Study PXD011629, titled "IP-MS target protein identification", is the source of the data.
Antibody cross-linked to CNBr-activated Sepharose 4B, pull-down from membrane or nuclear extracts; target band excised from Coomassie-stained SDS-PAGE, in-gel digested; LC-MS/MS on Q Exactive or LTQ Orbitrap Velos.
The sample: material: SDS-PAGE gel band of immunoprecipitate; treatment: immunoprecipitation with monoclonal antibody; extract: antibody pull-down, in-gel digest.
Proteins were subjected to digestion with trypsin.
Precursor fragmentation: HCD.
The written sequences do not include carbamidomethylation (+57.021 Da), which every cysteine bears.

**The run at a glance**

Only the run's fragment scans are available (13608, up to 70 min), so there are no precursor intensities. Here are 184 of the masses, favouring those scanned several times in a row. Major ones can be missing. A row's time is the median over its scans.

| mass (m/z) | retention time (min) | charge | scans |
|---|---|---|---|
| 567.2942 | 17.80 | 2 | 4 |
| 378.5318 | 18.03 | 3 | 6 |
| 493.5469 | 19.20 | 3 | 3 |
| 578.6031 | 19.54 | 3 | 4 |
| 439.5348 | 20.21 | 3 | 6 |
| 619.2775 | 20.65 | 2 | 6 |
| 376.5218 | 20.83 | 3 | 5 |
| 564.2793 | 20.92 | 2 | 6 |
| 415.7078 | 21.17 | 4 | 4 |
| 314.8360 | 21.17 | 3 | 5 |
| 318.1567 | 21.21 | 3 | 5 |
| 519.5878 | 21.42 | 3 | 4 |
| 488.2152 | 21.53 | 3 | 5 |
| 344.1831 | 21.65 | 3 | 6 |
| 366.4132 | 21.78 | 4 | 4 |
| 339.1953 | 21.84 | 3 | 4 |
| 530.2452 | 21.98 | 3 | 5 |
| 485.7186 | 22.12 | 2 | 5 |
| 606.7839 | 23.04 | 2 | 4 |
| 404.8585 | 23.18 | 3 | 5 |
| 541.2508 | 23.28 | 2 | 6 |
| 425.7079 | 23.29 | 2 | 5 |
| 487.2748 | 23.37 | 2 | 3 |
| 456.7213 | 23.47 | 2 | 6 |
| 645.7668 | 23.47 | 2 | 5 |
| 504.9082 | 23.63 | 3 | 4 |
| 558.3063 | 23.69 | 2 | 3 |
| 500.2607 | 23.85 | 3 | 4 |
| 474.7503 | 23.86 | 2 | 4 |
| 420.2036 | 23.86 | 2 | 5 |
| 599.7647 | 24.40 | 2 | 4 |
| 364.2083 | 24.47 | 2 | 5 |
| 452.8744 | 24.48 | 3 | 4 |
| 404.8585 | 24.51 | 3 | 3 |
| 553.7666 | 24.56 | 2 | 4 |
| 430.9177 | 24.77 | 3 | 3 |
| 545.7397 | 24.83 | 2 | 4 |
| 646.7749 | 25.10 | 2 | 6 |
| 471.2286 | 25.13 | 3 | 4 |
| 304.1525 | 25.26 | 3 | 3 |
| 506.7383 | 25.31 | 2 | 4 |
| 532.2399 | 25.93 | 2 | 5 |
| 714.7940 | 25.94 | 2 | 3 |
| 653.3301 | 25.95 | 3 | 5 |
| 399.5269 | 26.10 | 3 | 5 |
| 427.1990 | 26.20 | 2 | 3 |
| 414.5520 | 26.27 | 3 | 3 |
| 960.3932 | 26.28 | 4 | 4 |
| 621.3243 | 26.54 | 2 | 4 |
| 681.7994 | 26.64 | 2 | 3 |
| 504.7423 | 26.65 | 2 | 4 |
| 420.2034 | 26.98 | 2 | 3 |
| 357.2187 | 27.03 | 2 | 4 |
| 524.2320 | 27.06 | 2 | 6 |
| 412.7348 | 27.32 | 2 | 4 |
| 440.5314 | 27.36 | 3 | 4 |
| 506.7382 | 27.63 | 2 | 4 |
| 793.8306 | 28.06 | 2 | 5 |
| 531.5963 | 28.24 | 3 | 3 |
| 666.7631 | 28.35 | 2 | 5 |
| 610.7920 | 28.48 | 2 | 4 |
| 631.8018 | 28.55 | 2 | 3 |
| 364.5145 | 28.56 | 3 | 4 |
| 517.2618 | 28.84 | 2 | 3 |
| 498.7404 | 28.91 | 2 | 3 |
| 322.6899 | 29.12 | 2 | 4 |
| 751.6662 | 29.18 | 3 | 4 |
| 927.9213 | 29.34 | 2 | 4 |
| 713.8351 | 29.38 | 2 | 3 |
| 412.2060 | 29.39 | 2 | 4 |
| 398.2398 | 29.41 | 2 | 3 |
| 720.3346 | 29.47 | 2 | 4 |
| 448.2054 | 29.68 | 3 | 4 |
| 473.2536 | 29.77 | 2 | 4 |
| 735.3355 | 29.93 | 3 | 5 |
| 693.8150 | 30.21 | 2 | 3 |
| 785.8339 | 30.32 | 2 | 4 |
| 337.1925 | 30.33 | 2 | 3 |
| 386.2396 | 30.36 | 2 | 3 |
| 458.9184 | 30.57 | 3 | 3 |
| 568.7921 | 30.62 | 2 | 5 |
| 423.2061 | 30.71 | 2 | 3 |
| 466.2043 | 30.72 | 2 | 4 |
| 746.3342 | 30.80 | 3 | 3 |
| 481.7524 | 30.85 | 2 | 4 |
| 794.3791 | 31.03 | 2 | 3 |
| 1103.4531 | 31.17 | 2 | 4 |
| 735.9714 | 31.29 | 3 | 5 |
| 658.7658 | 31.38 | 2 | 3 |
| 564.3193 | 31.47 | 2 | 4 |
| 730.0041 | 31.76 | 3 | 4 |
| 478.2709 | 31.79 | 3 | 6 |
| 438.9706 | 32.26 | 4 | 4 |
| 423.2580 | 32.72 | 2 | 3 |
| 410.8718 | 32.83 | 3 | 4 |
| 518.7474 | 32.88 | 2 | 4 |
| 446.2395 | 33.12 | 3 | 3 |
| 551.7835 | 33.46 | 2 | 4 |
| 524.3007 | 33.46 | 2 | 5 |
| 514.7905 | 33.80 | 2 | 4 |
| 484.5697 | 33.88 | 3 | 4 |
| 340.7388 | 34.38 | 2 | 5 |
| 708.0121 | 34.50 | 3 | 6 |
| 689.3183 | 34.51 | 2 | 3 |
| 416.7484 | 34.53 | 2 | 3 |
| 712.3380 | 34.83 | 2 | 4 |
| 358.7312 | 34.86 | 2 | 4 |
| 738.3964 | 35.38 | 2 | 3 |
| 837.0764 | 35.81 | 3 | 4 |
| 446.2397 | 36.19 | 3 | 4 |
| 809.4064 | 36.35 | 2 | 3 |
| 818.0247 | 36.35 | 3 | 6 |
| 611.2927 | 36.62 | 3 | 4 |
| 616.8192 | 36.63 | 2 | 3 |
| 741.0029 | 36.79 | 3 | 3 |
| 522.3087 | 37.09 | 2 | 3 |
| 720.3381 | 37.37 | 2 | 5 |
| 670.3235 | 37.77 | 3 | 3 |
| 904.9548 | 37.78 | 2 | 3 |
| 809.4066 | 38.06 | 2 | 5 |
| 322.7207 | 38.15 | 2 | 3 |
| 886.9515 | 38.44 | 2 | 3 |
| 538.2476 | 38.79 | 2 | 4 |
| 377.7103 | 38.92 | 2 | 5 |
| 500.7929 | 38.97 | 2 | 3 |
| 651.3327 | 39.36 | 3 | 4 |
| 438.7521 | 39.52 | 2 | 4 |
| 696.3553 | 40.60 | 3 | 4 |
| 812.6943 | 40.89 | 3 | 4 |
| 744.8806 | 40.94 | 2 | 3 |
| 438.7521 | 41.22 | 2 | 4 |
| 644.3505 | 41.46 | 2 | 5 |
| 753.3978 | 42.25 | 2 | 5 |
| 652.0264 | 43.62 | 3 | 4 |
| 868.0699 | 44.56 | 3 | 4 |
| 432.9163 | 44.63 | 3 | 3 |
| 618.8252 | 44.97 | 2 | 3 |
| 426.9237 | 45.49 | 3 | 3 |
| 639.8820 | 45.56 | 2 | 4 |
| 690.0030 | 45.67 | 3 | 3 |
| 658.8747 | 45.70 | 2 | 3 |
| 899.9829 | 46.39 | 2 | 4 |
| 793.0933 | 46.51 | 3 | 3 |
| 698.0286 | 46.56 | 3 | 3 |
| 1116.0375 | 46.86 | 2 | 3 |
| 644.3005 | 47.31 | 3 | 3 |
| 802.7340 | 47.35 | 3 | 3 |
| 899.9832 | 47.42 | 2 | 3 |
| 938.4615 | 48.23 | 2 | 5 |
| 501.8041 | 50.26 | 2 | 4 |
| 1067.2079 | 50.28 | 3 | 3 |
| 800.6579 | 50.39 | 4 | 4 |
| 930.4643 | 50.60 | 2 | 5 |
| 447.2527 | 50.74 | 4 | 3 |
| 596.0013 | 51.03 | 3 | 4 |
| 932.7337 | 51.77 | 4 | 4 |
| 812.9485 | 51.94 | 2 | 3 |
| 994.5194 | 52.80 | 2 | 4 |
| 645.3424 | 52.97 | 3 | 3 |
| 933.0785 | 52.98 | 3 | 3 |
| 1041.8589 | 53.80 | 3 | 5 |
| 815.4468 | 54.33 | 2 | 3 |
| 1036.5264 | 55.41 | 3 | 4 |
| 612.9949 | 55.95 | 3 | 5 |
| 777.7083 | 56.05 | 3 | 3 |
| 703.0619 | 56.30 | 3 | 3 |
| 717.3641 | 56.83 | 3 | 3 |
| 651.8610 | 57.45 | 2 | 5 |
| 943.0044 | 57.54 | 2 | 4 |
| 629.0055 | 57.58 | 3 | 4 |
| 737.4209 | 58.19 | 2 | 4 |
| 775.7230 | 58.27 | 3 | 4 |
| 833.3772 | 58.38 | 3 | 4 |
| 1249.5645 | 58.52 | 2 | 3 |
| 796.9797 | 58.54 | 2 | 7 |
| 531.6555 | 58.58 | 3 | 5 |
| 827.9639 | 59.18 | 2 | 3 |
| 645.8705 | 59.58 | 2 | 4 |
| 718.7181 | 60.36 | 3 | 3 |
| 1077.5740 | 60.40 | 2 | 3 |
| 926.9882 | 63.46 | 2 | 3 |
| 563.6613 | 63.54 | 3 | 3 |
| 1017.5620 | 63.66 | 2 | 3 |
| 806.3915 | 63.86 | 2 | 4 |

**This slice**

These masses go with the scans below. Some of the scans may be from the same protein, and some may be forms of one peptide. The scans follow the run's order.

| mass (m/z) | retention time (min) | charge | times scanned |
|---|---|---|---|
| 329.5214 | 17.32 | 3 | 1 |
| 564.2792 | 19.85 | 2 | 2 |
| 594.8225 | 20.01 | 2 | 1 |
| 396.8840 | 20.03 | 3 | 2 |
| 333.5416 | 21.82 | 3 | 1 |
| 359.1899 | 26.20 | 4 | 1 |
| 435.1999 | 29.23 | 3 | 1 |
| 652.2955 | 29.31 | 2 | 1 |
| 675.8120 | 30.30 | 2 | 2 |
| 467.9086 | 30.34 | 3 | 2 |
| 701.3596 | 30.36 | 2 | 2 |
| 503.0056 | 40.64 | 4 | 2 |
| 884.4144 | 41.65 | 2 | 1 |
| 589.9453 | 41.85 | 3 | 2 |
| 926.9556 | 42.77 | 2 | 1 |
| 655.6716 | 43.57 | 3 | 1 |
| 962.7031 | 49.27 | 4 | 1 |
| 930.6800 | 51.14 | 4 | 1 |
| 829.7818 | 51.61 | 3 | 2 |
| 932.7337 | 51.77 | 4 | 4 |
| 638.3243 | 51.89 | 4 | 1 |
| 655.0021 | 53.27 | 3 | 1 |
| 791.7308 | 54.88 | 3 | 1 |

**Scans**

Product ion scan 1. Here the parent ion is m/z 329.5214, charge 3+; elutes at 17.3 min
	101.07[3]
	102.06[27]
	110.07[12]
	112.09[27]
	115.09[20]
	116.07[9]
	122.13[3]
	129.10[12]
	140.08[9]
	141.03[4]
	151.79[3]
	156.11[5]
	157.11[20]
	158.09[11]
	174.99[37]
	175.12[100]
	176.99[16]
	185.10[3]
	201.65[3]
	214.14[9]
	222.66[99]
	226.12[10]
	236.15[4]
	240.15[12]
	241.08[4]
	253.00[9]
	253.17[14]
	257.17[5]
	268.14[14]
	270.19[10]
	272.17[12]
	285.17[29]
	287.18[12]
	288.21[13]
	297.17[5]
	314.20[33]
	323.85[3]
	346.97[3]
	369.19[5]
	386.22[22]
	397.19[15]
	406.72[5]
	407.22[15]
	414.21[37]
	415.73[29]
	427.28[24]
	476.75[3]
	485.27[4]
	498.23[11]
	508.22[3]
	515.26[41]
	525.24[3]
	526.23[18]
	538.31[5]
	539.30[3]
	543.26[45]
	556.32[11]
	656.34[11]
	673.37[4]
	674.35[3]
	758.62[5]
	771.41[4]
Peptide call: RQEELRR (very likely)
Assigned peaks: 175.12 = y1, 222.66 = y3^2, 543.26 = b4, 515.26 = a4, 414.21 = b3, 314.20 = y2-17, 415.73 = y6^2, 285.17 = b2, 112.09 = Imm-R-17, 102.06 = Imm-E, 427.28 = y3-17, 386.22 = a3, 157.11 = y1-18, 526.23 = b4-17, 397.19 = b3-17, 407.22 = y6-17^2, 268.14 = b2-17, 287.18 = y4^2, 556.32 = y4-17, 158.09 = y1-17, 656.34 = b5, 270.19 = LR internal, 214.14 = y3-17^2, 406.72 = b6^2, 257.17 = a2, 323.85 = p-17^3, 101.07 = Imm-Q, 525.24 = b4-18

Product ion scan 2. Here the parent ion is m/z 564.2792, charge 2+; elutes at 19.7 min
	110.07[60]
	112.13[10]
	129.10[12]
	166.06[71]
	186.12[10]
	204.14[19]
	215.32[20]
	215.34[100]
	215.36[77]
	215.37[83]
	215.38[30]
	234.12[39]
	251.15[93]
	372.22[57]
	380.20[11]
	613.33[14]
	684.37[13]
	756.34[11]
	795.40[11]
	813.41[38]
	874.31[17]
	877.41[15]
Peptide call: IHEATGM[+15.9949]PAGK (very likely)
Protein: Splicing factor 3A subunit 1 (SF3A1, Q15459, Homo sapiens)
Assigned peaks: 251.15 = b2, 110.07 = Imm-H, 372.22 = y4, 813.41 = y9-64, 204.14 = y2, 877.41 = y9, 613.33 = y7-64, 684.37 = y8-64, 129.10 = y1-18, 756.34 = b7, 380.20 = b3, 186.12 = y2-18

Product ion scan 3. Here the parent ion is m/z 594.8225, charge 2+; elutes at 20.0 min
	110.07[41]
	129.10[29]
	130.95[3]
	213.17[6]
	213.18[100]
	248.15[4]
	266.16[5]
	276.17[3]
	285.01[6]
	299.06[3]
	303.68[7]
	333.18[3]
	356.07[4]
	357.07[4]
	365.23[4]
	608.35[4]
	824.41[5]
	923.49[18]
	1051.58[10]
Peptide call: HKVSEFKEGK (near certain)
Protein: Splicing factor 3A subunit 1 (SF3A1, Q15459, Homo sapiens)
Assigned peaks: 110.07 = Imm-H, 129.10 = y1-18, 923.49 = y8, 1051.58 = y9, 824.41 = y7, 266.16 = b2, 248.15 = b2-18, 608.35 = y5, 365.23 = b3, 333.18 = y3

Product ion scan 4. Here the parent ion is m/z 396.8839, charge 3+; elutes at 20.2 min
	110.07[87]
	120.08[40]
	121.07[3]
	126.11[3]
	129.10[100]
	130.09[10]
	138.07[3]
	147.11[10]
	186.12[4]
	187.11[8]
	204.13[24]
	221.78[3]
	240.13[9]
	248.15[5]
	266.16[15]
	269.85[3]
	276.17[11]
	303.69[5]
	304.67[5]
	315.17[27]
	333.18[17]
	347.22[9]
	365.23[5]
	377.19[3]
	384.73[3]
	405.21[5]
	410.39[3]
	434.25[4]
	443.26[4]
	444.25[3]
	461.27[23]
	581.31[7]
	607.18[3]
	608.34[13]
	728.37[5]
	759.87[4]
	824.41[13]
The same neutral mass as scan 3, in a different charge state and at about the same time. Shared peaks include scan 3's b2, b3, y3, y5 and y7.
Peptide call: HKVSEFKEGK (near certain)
Protein: Splicing factor 3A subunit 1 (SF3A1, Q15459, Homo sapiens)
Assigned peaks: 129.10 = y1-18, 110.07 = Imm-H, 120.08 = Imm-F, 315.17 = y3-18, 204.13 = y2, 461.27 = y4, 333.18 = y3, 266.16 = b2, 824.41 = y7, 608.34 = y5, 276.17 = FK internal, 130.09 = y1-17, 147.11 = y1, 347.22 = b3-18, 187.11 = y2-17, 581.31 = b5, 365.23 = b3, 405.21 = EFK internal, 248.15 = b2-18, 304.67 = y5^2, 728.37 = b6, 186.12 = y2-18, 443.26 = y4-18, 434.25 = b4-18, 444.25 = y4-17

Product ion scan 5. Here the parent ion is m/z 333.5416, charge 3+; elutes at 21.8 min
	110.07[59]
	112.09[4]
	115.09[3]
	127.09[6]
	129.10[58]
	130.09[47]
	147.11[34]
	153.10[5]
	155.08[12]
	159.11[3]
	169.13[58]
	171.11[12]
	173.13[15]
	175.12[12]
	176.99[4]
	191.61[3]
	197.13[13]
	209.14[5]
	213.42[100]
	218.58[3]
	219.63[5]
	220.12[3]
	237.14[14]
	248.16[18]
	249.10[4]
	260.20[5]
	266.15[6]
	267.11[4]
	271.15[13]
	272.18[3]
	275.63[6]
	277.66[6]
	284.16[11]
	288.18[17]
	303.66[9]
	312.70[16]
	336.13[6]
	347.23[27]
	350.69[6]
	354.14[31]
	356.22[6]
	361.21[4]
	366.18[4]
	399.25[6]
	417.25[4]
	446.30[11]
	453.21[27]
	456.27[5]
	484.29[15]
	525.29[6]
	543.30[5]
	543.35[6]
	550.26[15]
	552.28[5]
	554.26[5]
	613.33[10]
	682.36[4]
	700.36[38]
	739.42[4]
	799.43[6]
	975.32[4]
Peptide call: RNKGPVSIK (near certain)
Protein: Splicing factor 3A subunit 1 (SF3A1, Q15459, Homo sapiens)
Assigned peaks: 129.10 = y1-18, 130.09 = y1-17, 147.11 = y1, 347.23 = y3, 271.15 = b2, 446.30 = y4, 284.16 = PVS internal, 399.25 = b3, 266.15 = PVS-18 internal, 543.35 = y5, 260.20 = y2, 219.63 = b4-18^2, 456.27 = b4, 361.21 = b7-18^2, 739.42 = b7, 112.09 = Imm-R-17, 272.18 = y5^2, 220.12 = b4-17^2, 191.61 = b3-17^2

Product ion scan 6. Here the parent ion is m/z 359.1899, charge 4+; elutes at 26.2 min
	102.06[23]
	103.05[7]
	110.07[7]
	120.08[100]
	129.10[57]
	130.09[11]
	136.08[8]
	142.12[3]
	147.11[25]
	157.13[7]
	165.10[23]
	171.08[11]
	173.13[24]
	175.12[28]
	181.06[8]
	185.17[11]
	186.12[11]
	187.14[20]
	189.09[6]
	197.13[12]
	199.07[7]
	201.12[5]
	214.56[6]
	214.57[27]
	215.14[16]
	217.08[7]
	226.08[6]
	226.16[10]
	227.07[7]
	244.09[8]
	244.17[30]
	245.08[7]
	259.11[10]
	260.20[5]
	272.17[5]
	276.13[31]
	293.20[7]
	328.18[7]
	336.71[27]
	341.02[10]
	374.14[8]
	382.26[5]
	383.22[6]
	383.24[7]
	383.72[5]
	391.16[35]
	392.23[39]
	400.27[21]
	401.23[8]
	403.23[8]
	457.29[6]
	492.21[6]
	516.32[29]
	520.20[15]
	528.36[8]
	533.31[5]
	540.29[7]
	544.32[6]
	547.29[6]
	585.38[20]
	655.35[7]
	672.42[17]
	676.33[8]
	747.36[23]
Peptide call: FQDELESGKRPK (near certain)
Protein: U2 snRNP-associated SURP motif-containing protein (U2SURP, O15042, Homo sapiens)
Assigned peaks: 120.08 = Imm-F, 129.10 = y1-18, 392.23 = y7-18^2, 391.16 = b3, 276.13 = b2, 244.17 = y2, 336.71 = y6^2, 147.11 = y1, 102.06 = Imm-E, 400.27 = y3, 585.38 = y5, 672.42 = y6, 520.20 = b4, 186.12 = GK internal, 130.09 = y1-17, 259.11 = b2-17, 226.16 = y2-18, 401.23 = y7^2, 528.36 = y4, 244.09 = QD internal, 374.14 = b3-17, 293.20 = y5^2, 199.07 = ES-18 internal, 227.07 = DE-18 internal, 245.08 = DE internal, 383.24 = y3-17, 217.08 = ES internal, 492.21 = a4, 189.09 = ES-28 internal, 382.26 = y3-18

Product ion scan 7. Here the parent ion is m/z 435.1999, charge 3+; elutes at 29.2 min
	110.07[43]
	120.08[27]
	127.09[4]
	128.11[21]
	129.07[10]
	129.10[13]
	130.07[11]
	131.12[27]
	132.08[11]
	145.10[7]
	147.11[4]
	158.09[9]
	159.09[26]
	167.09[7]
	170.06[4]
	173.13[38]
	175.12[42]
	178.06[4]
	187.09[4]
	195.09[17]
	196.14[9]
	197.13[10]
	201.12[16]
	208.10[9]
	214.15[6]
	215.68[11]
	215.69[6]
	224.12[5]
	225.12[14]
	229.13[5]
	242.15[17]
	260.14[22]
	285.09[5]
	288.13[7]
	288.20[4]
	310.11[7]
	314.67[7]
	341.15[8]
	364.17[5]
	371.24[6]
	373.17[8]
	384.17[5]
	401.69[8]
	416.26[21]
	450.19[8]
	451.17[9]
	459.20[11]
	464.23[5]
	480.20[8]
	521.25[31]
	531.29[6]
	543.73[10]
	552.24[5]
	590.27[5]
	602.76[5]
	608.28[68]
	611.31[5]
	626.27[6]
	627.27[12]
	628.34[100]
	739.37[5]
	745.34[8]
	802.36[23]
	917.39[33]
Peptide call: VTWDGHSGSMAR (near certain)
Protein: Splicing factor 3A subunit 1 (SF3A1, Q15459, Homo sapiens)
Assigned peaks: 608.28 = y6, 110.07 = Imm-H, 175.12 = y1, 173.13 = a2, 917.39 = y9, 521.25 = y5, 159.09 = Imm-W, 802.36 = y8, 260.14 = TW-28 internal, 195.09 = GH internal, 201.12 = b2, 459.20 = y9^2, 543.73 = y10-17^2, 158.09 = y1-17, 373.17 = y7^2, 745.34 = y7, 450.19 = y9-18^2, 401.69 = y8^2, 167.09 = GH-28 internal, 310.11 = DGH internal, 288.13 = TW internal, 590.27 = y6-18, 364.17 = y7-18^2, 229.13 = y2-17, 552.24 = y10^2, 464.23 = y4, 602.76 = y11^2

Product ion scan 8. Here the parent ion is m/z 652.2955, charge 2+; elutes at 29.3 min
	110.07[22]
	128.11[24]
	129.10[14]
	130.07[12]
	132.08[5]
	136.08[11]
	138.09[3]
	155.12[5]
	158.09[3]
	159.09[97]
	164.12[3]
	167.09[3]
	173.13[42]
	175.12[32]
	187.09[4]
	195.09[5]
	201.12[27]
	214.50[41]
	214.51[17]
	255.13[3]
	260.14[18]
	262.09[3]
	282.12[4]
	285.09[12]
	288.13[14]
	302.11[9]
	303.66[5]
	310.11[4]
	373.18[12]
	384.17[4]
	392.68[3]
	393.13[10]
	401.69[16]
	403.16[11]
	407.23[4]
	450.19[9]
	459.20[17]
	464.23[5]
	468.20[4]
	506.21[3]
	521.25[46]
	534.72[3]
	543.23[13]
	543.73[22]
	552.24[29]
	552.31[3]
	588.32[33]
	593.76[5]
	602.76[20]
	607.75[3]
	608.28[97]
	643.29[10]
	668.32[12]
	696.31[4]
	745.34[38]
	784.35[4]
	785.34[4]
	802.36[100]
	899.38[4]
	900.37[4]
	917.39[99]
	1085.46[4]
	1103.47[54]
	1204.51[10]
Same neutral mass as scan 7, at another charge and at about the same time. The peaks in common include scan 7's y7, y7^2, y8, y8^2, y9, y9^2, y10^2 and y11^2.
Peptide call: VTWDGHSGSMAR (near certain)
Protein: Splicing factor 3A subunit 1 (SF3A1, Q15459, Homo sapiens)
Assigned peaks: 802.36 = y8, 917.39 = y9, 159.09 = Imm-W, 608.28 = y6, 1103.47 = y10, 521.25 = y5, 173.13 = a2, 745.34 = y7, 175.12 = y1, 552.24 = y10^2, 201.12 = b2, 543.73 = y10-17^2, 110.07 = Imm-H, 602.76 = y11^2, 260.14 = TW-28 internal, 459.20 = y9^2, 401.69 = y8^2, 288.13 = TW internal, 543.23 = y10-18^2, 373.18 = y7^2, 668.32 = a6, 403.16 = TWD internal, 643.29 = p-18^2, 1204.51 = y11, 450.19 = y9-18^2, 302.11 = WD internal, 464.23 = y4, 195.09 = GH internal, 593.76 = y11-18^2, 785.34 = y8-17, 784.35 = y8-18, 900.37 = y9-17, 899.38 = y9-18, 282.12 = GHS internal, 1085.46 = y10-18, 696.31 = b6, 310.11 = DGH internal, 392.68 = y8-18^2, 167.09 = GH-28 internal, 158.09 = y1-17

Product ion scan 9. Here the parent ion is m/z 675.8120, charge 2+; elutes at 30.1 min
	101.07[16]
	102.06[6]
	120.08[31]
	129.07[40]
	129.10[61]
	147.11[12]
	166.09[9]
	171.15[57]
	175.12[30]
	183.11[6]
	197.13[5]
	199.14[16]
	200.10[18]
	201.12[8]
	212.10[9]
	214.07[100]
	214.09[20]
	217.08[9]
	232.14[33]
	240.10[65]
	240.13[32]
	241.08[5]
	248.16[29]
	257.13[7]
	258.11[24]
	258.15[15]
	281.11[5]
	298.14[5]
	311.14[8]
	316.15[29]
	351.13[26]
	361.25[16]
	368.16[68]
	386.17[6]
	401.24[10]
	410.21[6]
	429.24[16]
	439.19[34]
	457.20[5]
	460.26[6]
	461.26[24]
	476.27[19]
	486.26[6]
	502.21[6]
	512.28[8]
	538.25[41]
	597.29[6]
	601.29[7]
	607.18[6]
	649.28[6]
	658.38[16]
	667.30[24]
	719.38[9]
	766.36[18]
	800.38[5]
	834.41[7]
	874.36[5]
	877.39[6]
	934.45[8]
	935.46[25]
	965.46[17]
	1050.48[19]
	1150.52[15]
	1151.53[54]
Peptide call: GAAGEPEAGSDYVK (very likely)
Protein: Isoform 2 of SH2 domain-containing protein 3C (SH2D3C, Q8N5H7-2, Homo sapiens) (or a close relative)
Assigned peaks: 368.16 = b5-18, 240.10 = AGE-18 internal, 129.10 = y1-18, 1151.53 = y11, 129.07 = b2, 258.11 = AGE internal, 667.30 = p-17^2, 200.10 = b3, 965.46 = y9, 101.07 = a2, 147.11 = y1, 257.13 = b4, 386.17 = b5, 102.06 = Imm-E, 298.14 = PEA internal

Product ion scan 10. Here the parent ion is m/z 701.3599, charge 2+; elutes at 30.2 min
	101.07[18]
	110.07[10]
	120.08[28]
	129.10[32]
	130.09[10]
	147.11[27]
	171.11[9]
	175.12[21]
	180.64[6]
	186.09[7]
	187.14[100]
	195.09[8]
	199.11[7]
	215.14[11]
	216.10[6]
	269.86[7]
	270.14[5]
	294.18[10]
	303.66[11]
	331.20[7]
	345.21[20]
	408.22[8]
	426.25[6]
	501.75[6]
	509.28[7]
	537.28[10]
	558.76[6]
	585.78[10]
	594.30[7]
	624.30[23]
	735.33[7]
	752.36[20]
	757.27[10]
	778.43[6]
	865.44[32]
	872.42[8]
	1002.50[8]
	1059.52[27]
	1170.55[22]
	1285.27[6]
Peptide call: TIQGHLQSENFK (near certain)
Protein: U2 snRNP-associated SURP motif-containing protein (U2SURP, O15042, Homo sapiens)
Assigned peaks: 187.14 = a2, 865.44 = b8, 129.10 = y1-18, 120.08 = Imm-F, 1059.52 = y9, 147.11 = y1, 624.30 = y5, 1170.55 = y10-17, 752.36 = y6, 101.07 = Imm-Q, 215.14 = b2, 110.07 = Imm-H, 294.18 = y2, 130.09 = y1-17, 537.28 = b5, 585.78 = y10-17^2, 195.09 = GH internal, 1002.50 = y8, 408.22 = y3, 594.30 = y10^2, 186.09 = QG internal, 509.28 = a5, 735.33 = y6-17, 501.75 = y8^2, 216.10 = QS internal, 778.43 = b7

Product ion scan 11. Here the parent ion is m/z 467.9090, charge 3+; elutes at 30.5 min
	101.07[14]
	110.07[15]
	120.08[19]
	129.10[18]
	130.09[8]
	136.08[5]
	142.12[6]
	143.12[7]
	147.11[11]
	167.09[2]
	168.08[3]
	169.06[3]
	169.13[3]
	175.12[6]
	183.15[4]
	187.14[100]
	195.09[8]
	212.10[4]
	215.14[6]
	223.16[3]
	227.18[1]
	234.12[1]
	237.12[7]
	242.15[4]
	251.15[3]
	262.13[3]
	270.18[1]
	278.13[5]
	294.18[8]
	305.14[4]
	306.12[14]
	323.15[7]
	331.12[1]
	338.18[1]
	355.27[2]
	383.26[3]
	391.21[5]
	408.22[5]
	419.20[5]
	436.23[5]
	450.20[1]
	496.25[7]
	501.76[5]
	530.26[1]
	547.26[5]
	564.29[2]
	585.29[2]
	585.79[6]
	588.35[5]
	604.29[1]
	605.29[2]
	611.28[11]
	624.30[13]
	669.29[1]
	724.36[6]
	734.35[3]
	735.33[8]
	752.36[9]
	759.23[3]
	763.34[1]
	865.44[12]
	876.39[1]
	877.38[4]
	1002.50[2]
The same neutral mass as scan 10, at another charge and at about the same time. Recurring here: scan 10's b8, y1, y2, y3, y5, y6, y8 and y8^2.
Peptide call: TIQGHLQSENFK (near certain)
Protein: U2 snRNP-associated SURP motif-containing protein (U2SURP, O15042, Homo sapiens)
Assigned peaks: 187.14 = a2, 120.08 = Imm-F, 129.10 = y1-18, 110.07 = Imm-H, 101.07 = Imm-Q, 624.30 = y5, 865.44 = b8, 147.11 = y1, 752.36 = y6, 130.09 = y1-17, 195.09 = GH internal, 294.18 = y2, 735.33 = y6-17, 323.15 = QGH internal, 215.14 = b2, 585.79 = y10-17^2, 408.22 = y3, 501.76 = y8^2, 436.23 = IQGH internal, 242.15 = IQ internal, 734.35 = y6-18, 251.15 = HL internal, 223.16 = HL-28 internal, 1002.50 = y8, 167.09 = GH-28 internal, 585.29 = y10-18^2, 530.26 = y9^2, 331.12 = SEN internal

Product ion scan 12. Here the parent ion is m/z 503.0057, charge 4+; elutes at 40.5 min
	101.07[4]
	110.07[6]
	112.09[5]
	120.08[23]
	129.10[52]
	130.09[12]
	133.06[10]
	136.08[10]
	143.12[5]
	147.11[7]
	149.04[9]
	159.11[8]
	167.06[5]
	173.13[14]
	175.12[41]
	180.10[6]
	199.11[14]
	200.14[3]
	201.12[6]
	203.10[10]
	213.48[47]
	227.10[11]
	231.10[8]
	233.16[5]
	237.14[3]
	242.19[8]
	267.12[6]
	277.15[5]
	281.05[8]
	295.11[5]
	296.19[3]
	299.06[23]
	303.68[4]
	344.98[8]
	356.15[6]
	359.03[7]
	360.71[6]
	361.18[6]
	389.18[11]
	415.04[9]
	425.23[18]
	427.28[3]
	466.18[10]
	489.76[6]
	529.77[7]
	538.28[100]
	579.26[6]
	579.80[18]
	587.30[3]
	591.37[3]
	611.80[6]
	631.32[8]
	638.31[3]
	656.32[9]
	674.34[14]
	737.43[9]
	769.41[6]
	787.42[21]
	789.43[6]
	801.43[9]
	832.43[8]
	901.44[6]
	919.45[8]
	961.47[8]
Peptide call: LKTEDSLM[+15.9949]PEEEFLRR (near certain)
Protein: Splicing factor 3A subunit 1 (SF3A1, Q15459, Homo sapiens)
Assigned peaks: 538.28 = y8^2, 175.12 = y1, 120.08 = Imm-F, 787.42 = b7, 579.80 = y9-64^2, 425.23 = y6^2, 674.34 = b6, 656.32 = b6-18, 242.19 = b2, 961.47 = y7-17, 832.43 = y6-17, 529.77 = y8-17^2, 356.15 = PEE internal, 769.41 = b7-18, 611.80 = y9^2, 489.76 = y7^2, 360.71 = y5^2, 112.09 = Imm-R-17, 296.19 = y4^2, 427.28 = y3-17, 591.37 = y4, 587.30 = b5

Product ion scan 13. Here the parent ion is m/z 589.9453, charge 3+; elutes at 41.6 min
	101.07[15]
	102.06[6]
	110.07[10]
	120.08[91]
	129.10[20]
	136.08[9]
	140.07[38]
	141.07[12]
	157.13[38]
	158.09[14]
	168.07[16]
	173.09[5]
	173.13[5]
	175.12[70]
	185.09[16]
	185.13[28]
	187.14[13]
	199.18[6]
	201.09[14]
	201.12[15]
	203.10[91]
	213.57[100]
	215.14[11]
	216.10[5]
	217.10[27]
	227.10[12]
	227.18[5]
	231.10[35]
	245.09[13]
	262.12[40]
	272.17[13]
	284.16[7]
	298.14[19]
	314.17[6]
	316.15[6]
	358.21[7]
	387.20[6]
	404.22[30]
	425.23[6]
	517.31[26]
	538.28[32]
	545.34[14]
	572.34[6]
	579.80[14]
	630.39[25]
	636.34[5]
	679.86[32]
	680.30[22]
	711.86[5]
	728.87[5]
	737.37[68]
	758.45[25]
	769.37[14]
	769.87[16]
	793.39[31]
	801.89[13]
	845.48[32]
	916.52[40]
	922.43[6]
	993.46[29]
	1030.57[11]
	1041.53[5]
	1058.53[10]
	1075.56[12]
Against scan 12, this peptide measures about 241.18 Da lighter. The peaks in common include scan 12's y1, y6^2 and y8^2.
Peptide call: TEDSLM[+15.9949]PEEEFLRR (very likely)
Protein: Splicing factor 3A subunit 1 (SF3A1, Q15459, Homo sapiens)
Assigned peaks: 120.08 = Imm-F, 203.10 = a2, 175.12 = y1, 737.37 = y12-64^2, 231.10 = b2, 679.86 = y11-64^2, 538.28 = y8^2, 298.14 = DSL-18 internal, 769.87 = y12^2 M+1, 769.37 = y12^2, 158.09 = y1-17, 1075.56 = y8, 1058.53 = y8-17, 316.15 = DSL internal, 425.23 = y6^2, 102.06 = Imm-E, 711.86 = y11^2

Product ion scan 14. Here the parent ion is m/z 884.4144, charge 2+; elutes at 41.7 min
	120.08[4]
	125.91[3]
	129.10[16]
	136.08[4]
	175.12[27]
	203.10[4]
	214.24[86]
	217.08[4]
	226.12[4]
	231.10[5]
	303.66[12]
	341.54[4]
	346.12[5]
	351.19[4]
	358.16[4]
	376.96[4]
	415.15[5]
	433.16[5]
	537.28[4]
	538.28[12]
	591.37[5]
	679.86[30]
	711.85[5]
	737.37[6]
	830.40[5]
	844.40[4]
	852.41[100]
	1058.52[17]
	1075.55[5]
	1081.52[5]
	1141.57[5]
The same neutral mass as scan 13, in a different charge state and at about the same time. Shared peaks include that scan's b2, y1, y8, y8^2 and y11^2.
Peptide call: TEDSLM[+15.9949]PEEEFLRR (very likely)
Protein: Splicing factor 3A subunit 1 (SF3A1, Q15459, Homo sapiens)
Assigned peaks: 852.41 = p-64^2, 679.86 = y11-64^2, 175.12 = y1, 1058.52 = y8-17, 538.28 = y8^2, 415.15 = b4-18, 711.85 = y11^2, 346.12 = b3, 1075.55 = y8, 591.37 = y4, 231.10 = b2, 433.16 = b4, 120.08 = Imm-F, 203.10 = a2

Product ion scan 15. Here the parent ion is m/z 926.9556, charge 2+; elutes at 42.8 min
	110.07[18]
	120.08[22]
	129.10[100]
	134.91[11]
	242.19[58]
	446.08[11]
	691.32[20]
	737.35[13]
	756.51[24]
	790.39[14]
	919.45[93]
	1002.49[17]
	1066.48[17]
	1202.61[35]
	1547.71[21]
Peptide call: LKTEDSLM[+15.9949]PEEEFLR (very likely)
Protein: Splicing factor 3A subunit 1 (SF3A1, Q15459, Homo sapiens)
Assigned peaks: 919.45 = y7, 242.19 = b2, 1202.61 = y10-64, 120.08 = Imm-F, 1547.71 = b13-18, 691.32 = y11^2, 1002.49 = y8-64, 1066.48 = y8

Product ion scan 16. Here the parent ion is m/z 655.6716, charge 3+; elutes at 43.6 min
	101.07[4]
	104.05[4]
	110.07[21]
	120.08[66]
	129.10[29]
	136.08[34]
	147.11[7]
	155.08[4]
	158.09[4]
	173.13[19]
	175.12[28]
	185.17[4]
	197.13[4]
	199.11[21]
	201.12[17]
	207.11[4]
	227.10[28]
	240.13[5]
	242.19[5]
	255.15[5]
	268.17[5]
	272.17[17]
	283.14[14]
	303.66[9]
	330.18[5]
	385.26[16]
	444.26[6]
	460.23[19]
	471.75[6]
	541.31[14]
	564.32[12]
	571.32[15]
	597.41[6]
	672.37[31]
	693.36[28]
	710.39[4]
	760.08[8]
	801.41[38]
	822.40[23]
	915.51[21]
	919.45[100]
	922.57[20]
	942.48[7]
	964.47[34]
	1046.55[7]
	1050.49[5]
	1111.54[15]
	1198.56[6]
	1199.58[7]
Peptide call: KLKTEDSLMPEEEFLR (very likely)
Protein: Splicing factor 3A subunit 1 (SF3A1, Q15459, Homo sapiens)
Assigned peaks: 919.45 = y7, 120.08 = Imm-F, 693.36 = y5, 175.12 = y1, 822.40 = y6, 915.51 = b8, 460.23 = y7^2, 564.32 = y4, 1046.55 = b9, 1050.49 = y8, 242.19 = b2, 104.05 = Imm-M, 158.09 = y1-17

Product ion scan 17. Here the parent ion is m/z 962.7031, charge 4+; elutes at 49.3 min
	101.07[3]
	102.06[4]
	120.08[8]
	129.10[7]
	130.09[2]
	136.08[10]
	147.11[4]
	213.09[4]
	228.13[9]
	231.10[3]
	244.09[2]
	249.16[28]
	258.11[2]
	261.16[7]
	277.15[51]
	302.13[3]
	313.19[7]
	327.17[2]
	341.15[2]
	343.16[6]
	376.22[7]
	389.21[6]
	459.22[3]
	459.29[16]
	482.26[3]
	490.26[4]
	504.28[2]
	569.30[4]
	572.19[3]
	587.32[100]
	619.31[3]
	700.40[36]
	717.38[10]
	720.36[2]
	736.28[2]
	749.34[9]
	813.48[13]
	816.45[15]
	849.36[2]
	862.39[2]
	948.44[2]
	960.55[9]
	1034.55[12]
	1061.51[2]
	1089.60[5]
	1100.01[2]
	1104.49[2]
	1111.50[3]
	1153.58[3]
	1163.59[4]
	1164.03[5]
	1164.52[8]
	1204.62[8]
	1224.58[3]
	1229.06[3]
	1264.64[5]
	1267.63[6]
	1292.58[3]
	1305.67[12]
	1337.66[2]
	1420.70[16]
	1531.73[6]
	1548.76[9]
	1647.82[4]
Peptide call: N[+0.9840]GSFWRPPPLNPYLHGM[+15.9949]SEEQETEAFVEEPSKK (likely)
Protein: U2 snRNP-associated SURP motif-containing protein (U2SURP, O15042, Homo sapiens), if the peptide is right
Assigned peaks: 459.29 = y4, 816.45 = y7, 1034.55 = y9, 717.38 = y6, 136.08 = Imm-Y, 749.34 = b6, 120.08 = Imm-F, 313.19 = PSK internal, 129.10 = y1-18, 1267.63 = b11, 1264.64 = y11, 1164.03 = b20^2, 1163.59 = y10, 102.06 = Imm-E, 147.11 = y1, 482.26 = y8^2, 302.13 = TEA internal, 1292.58 = b22^2, 1153.58 = b10, 101.07 = Imm-Q, 130.09 = y1-17, 1104.49 = y19^2

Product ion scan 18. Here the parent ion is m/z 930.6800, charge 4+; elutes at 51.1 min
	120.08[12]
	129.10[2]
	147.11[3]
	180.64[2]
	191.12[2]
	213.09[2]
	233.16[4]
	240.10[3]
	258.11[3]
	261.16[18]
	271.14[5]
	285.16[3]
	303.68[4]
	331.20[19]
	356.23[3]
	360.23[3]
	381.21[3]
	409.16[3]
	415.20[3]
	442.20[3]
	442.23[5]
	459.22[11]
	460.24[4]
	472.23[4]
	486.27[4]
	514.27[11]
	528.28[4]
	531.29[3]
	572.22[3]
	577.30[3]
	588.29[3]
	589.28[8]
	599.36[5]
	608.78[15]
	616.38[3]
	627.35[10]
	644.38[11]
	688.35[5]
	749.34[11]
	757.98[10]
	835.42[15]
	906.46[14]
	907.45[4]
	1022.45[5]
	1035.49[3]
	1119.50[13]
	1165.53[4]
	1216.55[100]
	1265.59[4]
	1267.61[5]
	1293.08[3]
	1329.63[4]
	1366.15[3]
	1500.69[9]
Peptide call: N[+0.9840]GSFWRPPPLNPYLHGM[+15.9949]SEEQETEAFVEEPSK (very likely)
Protein: U2 snRNP-associated SURP motif-containing protein (U2SURP, O15042, Homo sapiens)
Assigned peaks: 331.20 = y3, 835.42 = y7, 906.46 = y8, 120.08 = Imm-F, 749.34 = b6, 589.28 = y5, 688.35 = y6, 442.23 = y4-18, 460.24 = y4, 472.23 = b8^2, 1265.59 = y11, 147.11 = y1, 1035.49 = y9, 577.30 = b10^2, 129.10 = y1-18

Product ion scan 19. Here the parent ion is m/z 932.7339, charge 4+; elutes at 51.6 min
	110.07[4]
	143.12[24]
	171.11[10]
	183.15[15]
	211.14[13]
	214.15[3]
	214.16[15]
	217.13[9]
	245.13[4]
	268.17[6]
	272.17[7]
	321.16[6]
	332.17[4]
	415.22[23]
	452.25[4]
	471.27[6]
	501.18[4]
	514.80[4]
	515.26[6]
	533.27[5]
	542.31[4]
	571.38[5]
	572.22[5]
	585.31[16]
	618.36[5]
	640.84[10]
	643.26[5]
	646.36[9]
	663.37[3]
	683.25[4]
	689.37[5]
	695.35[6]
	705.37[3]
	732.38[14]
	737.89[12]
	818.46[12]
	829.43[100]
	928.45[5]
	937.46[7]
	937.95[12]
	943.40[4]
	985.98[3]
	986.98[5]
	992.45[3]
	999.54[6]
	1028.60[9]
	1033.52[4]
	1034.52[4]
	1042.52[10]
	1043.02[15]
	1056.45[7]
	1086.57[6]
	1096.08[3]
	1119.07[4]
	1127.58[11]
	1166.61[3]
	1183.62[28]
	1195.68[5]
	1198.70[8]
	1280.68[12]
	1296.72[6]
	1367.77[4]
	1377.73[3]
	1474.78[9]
Peptide call: AVPIPPHPIYIPPSM[+15.9949]M[+15.9949]EHTLPPPPSGLPFNAQPR (very likely)
Protein: U2 snRNP-associated SURP motif-containing protein (U2SURP, O15042, Homo sapiens)
Assigned peaks: 829.43 = y7, 1183.62 = y11, 143.12 = a2, 415.22 = y7^2, 585.31 = y5, 183.15 = PI-28 internal, 1043.02 = y19-17^2, 732.38 = y6, 211.14 = PI internal, 1280.68 = y12, 737.89 = y14^2, 1127.58 = b20^2, 640.84 = y12^2, 1042.52 = y19-18^2, 171.11 = b2, 1474.78 = y14, 217.13 = PF-28 internal, 1198.70 = b11, 272.17 = y2, 1086.57 = y10, 268.17 = b3, 999.54 = y9, 471.27 = y4, 689.37 = y13^2, 533.27 = PPPPSG internal, 542.31 = PIPPH internal, 452.25 = PPSGL internal, 332.17 = PPH internal, 245.13 = PF internal, 110.07 = Imm-H, 1166.61 = y11-17, 705.37 = PPHPIY internal, 1377.73 = y13

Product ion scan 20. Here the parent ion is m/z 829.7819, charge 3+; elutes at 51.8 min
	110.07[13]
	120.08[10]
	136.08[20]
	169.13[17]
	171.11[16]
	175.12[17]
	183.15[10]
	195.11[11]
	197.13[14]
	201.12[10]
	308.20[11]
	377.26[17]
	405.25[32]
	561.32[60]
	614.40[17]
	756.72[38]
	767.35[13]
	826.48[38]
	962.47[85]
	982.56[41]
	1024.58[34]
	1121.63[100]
Peptide call: VPPPPETPM[+15.9949]PPPLPPTPDQVIVR (very likely)
Protein: Splicing factor 3A subunit 1 (SF3A1, Q15459, Homo sapiens)
Assigned peaks: 1121.63 = y10, 962.47 = b9, 561.32 = y10^2, 826.48 = y7, 1024.58 = y9, 405.25 = PPPL internal, 614.40 = y5, 175.12 = y1, 169.13 = a2, 197.13 = b2, 195.11 = PP internal, 308.20 = PPL internal

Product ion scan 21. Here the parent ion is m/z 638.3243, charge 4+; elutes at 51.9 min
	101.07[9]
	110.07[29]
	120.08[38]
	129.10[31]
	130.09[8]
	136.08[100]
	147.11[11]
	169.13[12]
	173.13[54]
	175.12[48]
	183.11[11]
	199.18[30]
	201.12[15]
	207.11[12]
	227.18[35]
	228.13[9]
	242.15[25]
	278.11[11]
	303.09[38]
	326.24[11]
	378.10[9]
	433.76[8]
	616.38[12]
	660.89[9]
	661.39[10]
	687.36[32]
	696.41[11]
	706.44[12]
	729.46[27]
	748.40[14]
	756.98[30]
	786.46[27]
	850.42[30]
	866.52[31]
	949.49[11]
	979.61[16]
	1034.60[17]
Peptide call: DSNSLAYYNMANGAVIHLALKER (very likely)
Protein: Splicing factor 3A subunit 1 (SF3A1, Q15459, Homo sapiens)
Assigned peaks: 136.08 = Imm-Y, 175.12 = y1, 866.52 = y7, 110.07 = Imm-H, 729.46 = y6, 979.61 = y8, 616.38 = y5, 696.41 = y13^2, 661.39 = y12^2 M+1, 660.89 = y12^2, 228.13 = GAV internal, 433.76 = y7^2
Probably co-isolated: LLVVYPWTQR (2+, m/z 637.87): 227.18 = b2, 326.24 = b3, 687.36 = y5, 850.42 = y6, 949.49 = y7

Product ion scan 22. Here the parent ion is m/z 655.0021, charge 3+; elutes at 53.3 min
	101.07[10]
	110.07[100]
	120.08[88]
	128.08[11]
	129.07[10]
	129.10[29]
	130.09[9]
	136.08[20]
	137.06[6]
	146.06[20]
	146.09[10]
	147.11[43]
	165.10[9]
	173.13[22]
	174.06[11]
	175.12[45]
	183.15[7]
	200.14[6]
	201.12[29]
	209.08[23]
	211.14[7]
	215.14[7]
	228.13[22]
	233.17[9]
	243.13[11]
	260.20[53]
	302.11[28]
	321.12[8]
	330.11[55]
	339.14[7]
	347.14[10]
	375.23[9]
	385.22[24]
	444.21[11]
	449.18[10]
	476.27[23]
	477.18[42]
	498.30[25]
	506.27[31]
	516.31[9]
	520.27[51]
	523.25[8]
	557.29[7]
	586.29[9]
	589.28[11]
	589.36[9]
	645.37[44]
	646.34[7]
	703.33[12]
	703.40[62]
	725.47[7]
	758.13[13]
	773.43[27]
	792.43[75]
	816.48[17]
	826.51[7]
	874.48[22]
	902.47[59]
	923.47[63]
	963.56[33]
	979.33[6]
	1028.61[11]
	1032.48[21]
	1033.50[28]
Peptide call: no confident match

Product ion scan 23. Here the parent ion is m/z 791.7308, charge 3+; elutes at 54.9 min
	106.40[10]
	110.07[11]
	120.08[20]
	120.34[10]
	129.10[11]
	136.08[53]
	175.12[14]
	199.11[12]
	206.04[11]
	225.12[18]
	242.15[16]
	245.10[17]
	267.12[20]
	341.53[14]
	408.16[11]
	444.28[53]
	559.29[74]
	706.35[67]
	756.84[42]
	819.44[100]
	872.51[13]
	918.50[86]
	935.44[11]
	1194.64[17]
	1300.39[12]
Peptide call: LQSYVDAGTPM[+15.9949]YLVIFPEGTR (very likely)
Protein: 1-acyl-sn-glycerol-3-phosphate acyltransferase epsilon (AGPAT5, Q9NUQ2, Homo sapiens)
Assigned peaks: 819.44 = y7, 918.50 = y8, 559.29 = y5, 706.35 = b6, 136.08 = Imm-Y, 120.08 = Imm-F, 225.12 = b2-17, 1194.64 = y10, 245.10 = PM[+15.9949] internal, 242.15 = b2, 175.12 = y1, 199.11 = TP internal, 408.16 = PM[+15.9949]Y internal, 935.44 = b9

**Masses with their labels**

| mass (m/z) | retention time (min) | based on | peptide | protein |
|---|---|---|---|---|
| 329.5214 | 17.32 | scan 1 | RQEELRR | - |
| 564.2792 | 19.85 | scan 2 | IHEATGM[+15.9949]PAGK | SF3A1 |
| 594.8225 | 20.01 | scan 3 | HKVSEFKEGK | SF3A1 |
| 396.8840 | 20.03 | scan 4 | HKVSEFKEGK | SF3A1 |
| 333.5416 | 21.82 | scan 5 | RNKGPVSIK | SF3A1 |
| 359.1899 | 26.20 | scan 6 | FQDELESGKRPK | U2SURP |
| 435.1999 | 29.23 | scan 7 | VTWDGHSGSMAR | SF3A1 |
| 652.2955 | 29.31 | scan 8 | VTWDGHSGSMAR | SF3A1 |
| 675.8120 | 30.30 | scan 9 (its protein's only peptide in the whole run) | GAAGEPEAGSDYVK | SH2D3C (or a close relative) (rests on one peptide) |
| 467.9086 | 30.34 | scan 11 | TIQGHLQSENFK | U2SURP |
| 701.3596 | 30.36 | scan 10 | TIQGHLQSENFK | U2SURP |
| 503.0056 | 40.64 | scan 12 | LKTEDSLM[+15.9949]PEEEFLRR | SF3A1 |
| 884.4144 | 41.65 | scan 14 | TEDSLM[+15.9949]PEEEFLRR | SF3A1 |
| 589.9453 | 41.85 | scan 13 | TEDSLM[+15.9949]PEEEFLRR | SF3A1 |
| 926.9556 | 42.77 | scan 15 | LKTEDSLM[+15.9949]PEEEFLR | SF3A1 |
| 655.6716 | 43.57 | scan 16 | KLKTEDSLMPEEEFLR | SF3A1 |
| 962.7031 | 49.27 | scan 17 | N[+0.9840]GSFWRPPPLNPYLHGM[+15.9949]SEEQETEAFVEEPSKK (uncertain) | U2SURP, if the peptide is right |
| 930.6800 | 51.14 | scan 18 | N[+0.9840]GSFWRPPPLNPYLHGM[+15.9949]SEEQETEAFVEEPSK | U2SURP |
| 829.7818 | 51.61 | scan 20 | VPPPPETPM[+15.9949]PPPLPPTPDQVIVR | SF3A1 |
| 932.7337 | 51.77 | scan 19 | AVPIPPHPIYIPPSM[+15.9949]M[+15.9949]EHTLPPPPSGLPFNAQPR | U2SURP |
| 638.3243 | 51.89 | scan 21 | DSNSLAYYNMANGAVIHLALKER | SF3A1 |
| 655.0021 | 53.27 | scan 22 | not assigned | - |
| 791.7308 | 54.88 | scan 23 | LQSYVDAGTPM[+15.9949]YLVIFPEGTR | AGPAT5 |

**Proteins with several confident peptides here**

- Scans 2, 3, 4, 5, 7, 8, 12, 13, 14, 15, 16, 20 and 21: 10 peptides of Splicing factor 3A subunit 1 (SF3A1, Q15459, Homo sapiens). These scans cover residues 96-105, 368-390, 500-511, 684-708, 744-754 and 766-788 of its 793 residues.
- Scans 6, 10, 11, 18 and 19: 4 peptides of U2 snRNP-associated SURP motif-containing protein (U2SURP, O15042, Homo sapiens). These scans cover residues 355-388, 499-530, 636-647 and 854-865 of its 1029 residues. Scan 17 may belong here too.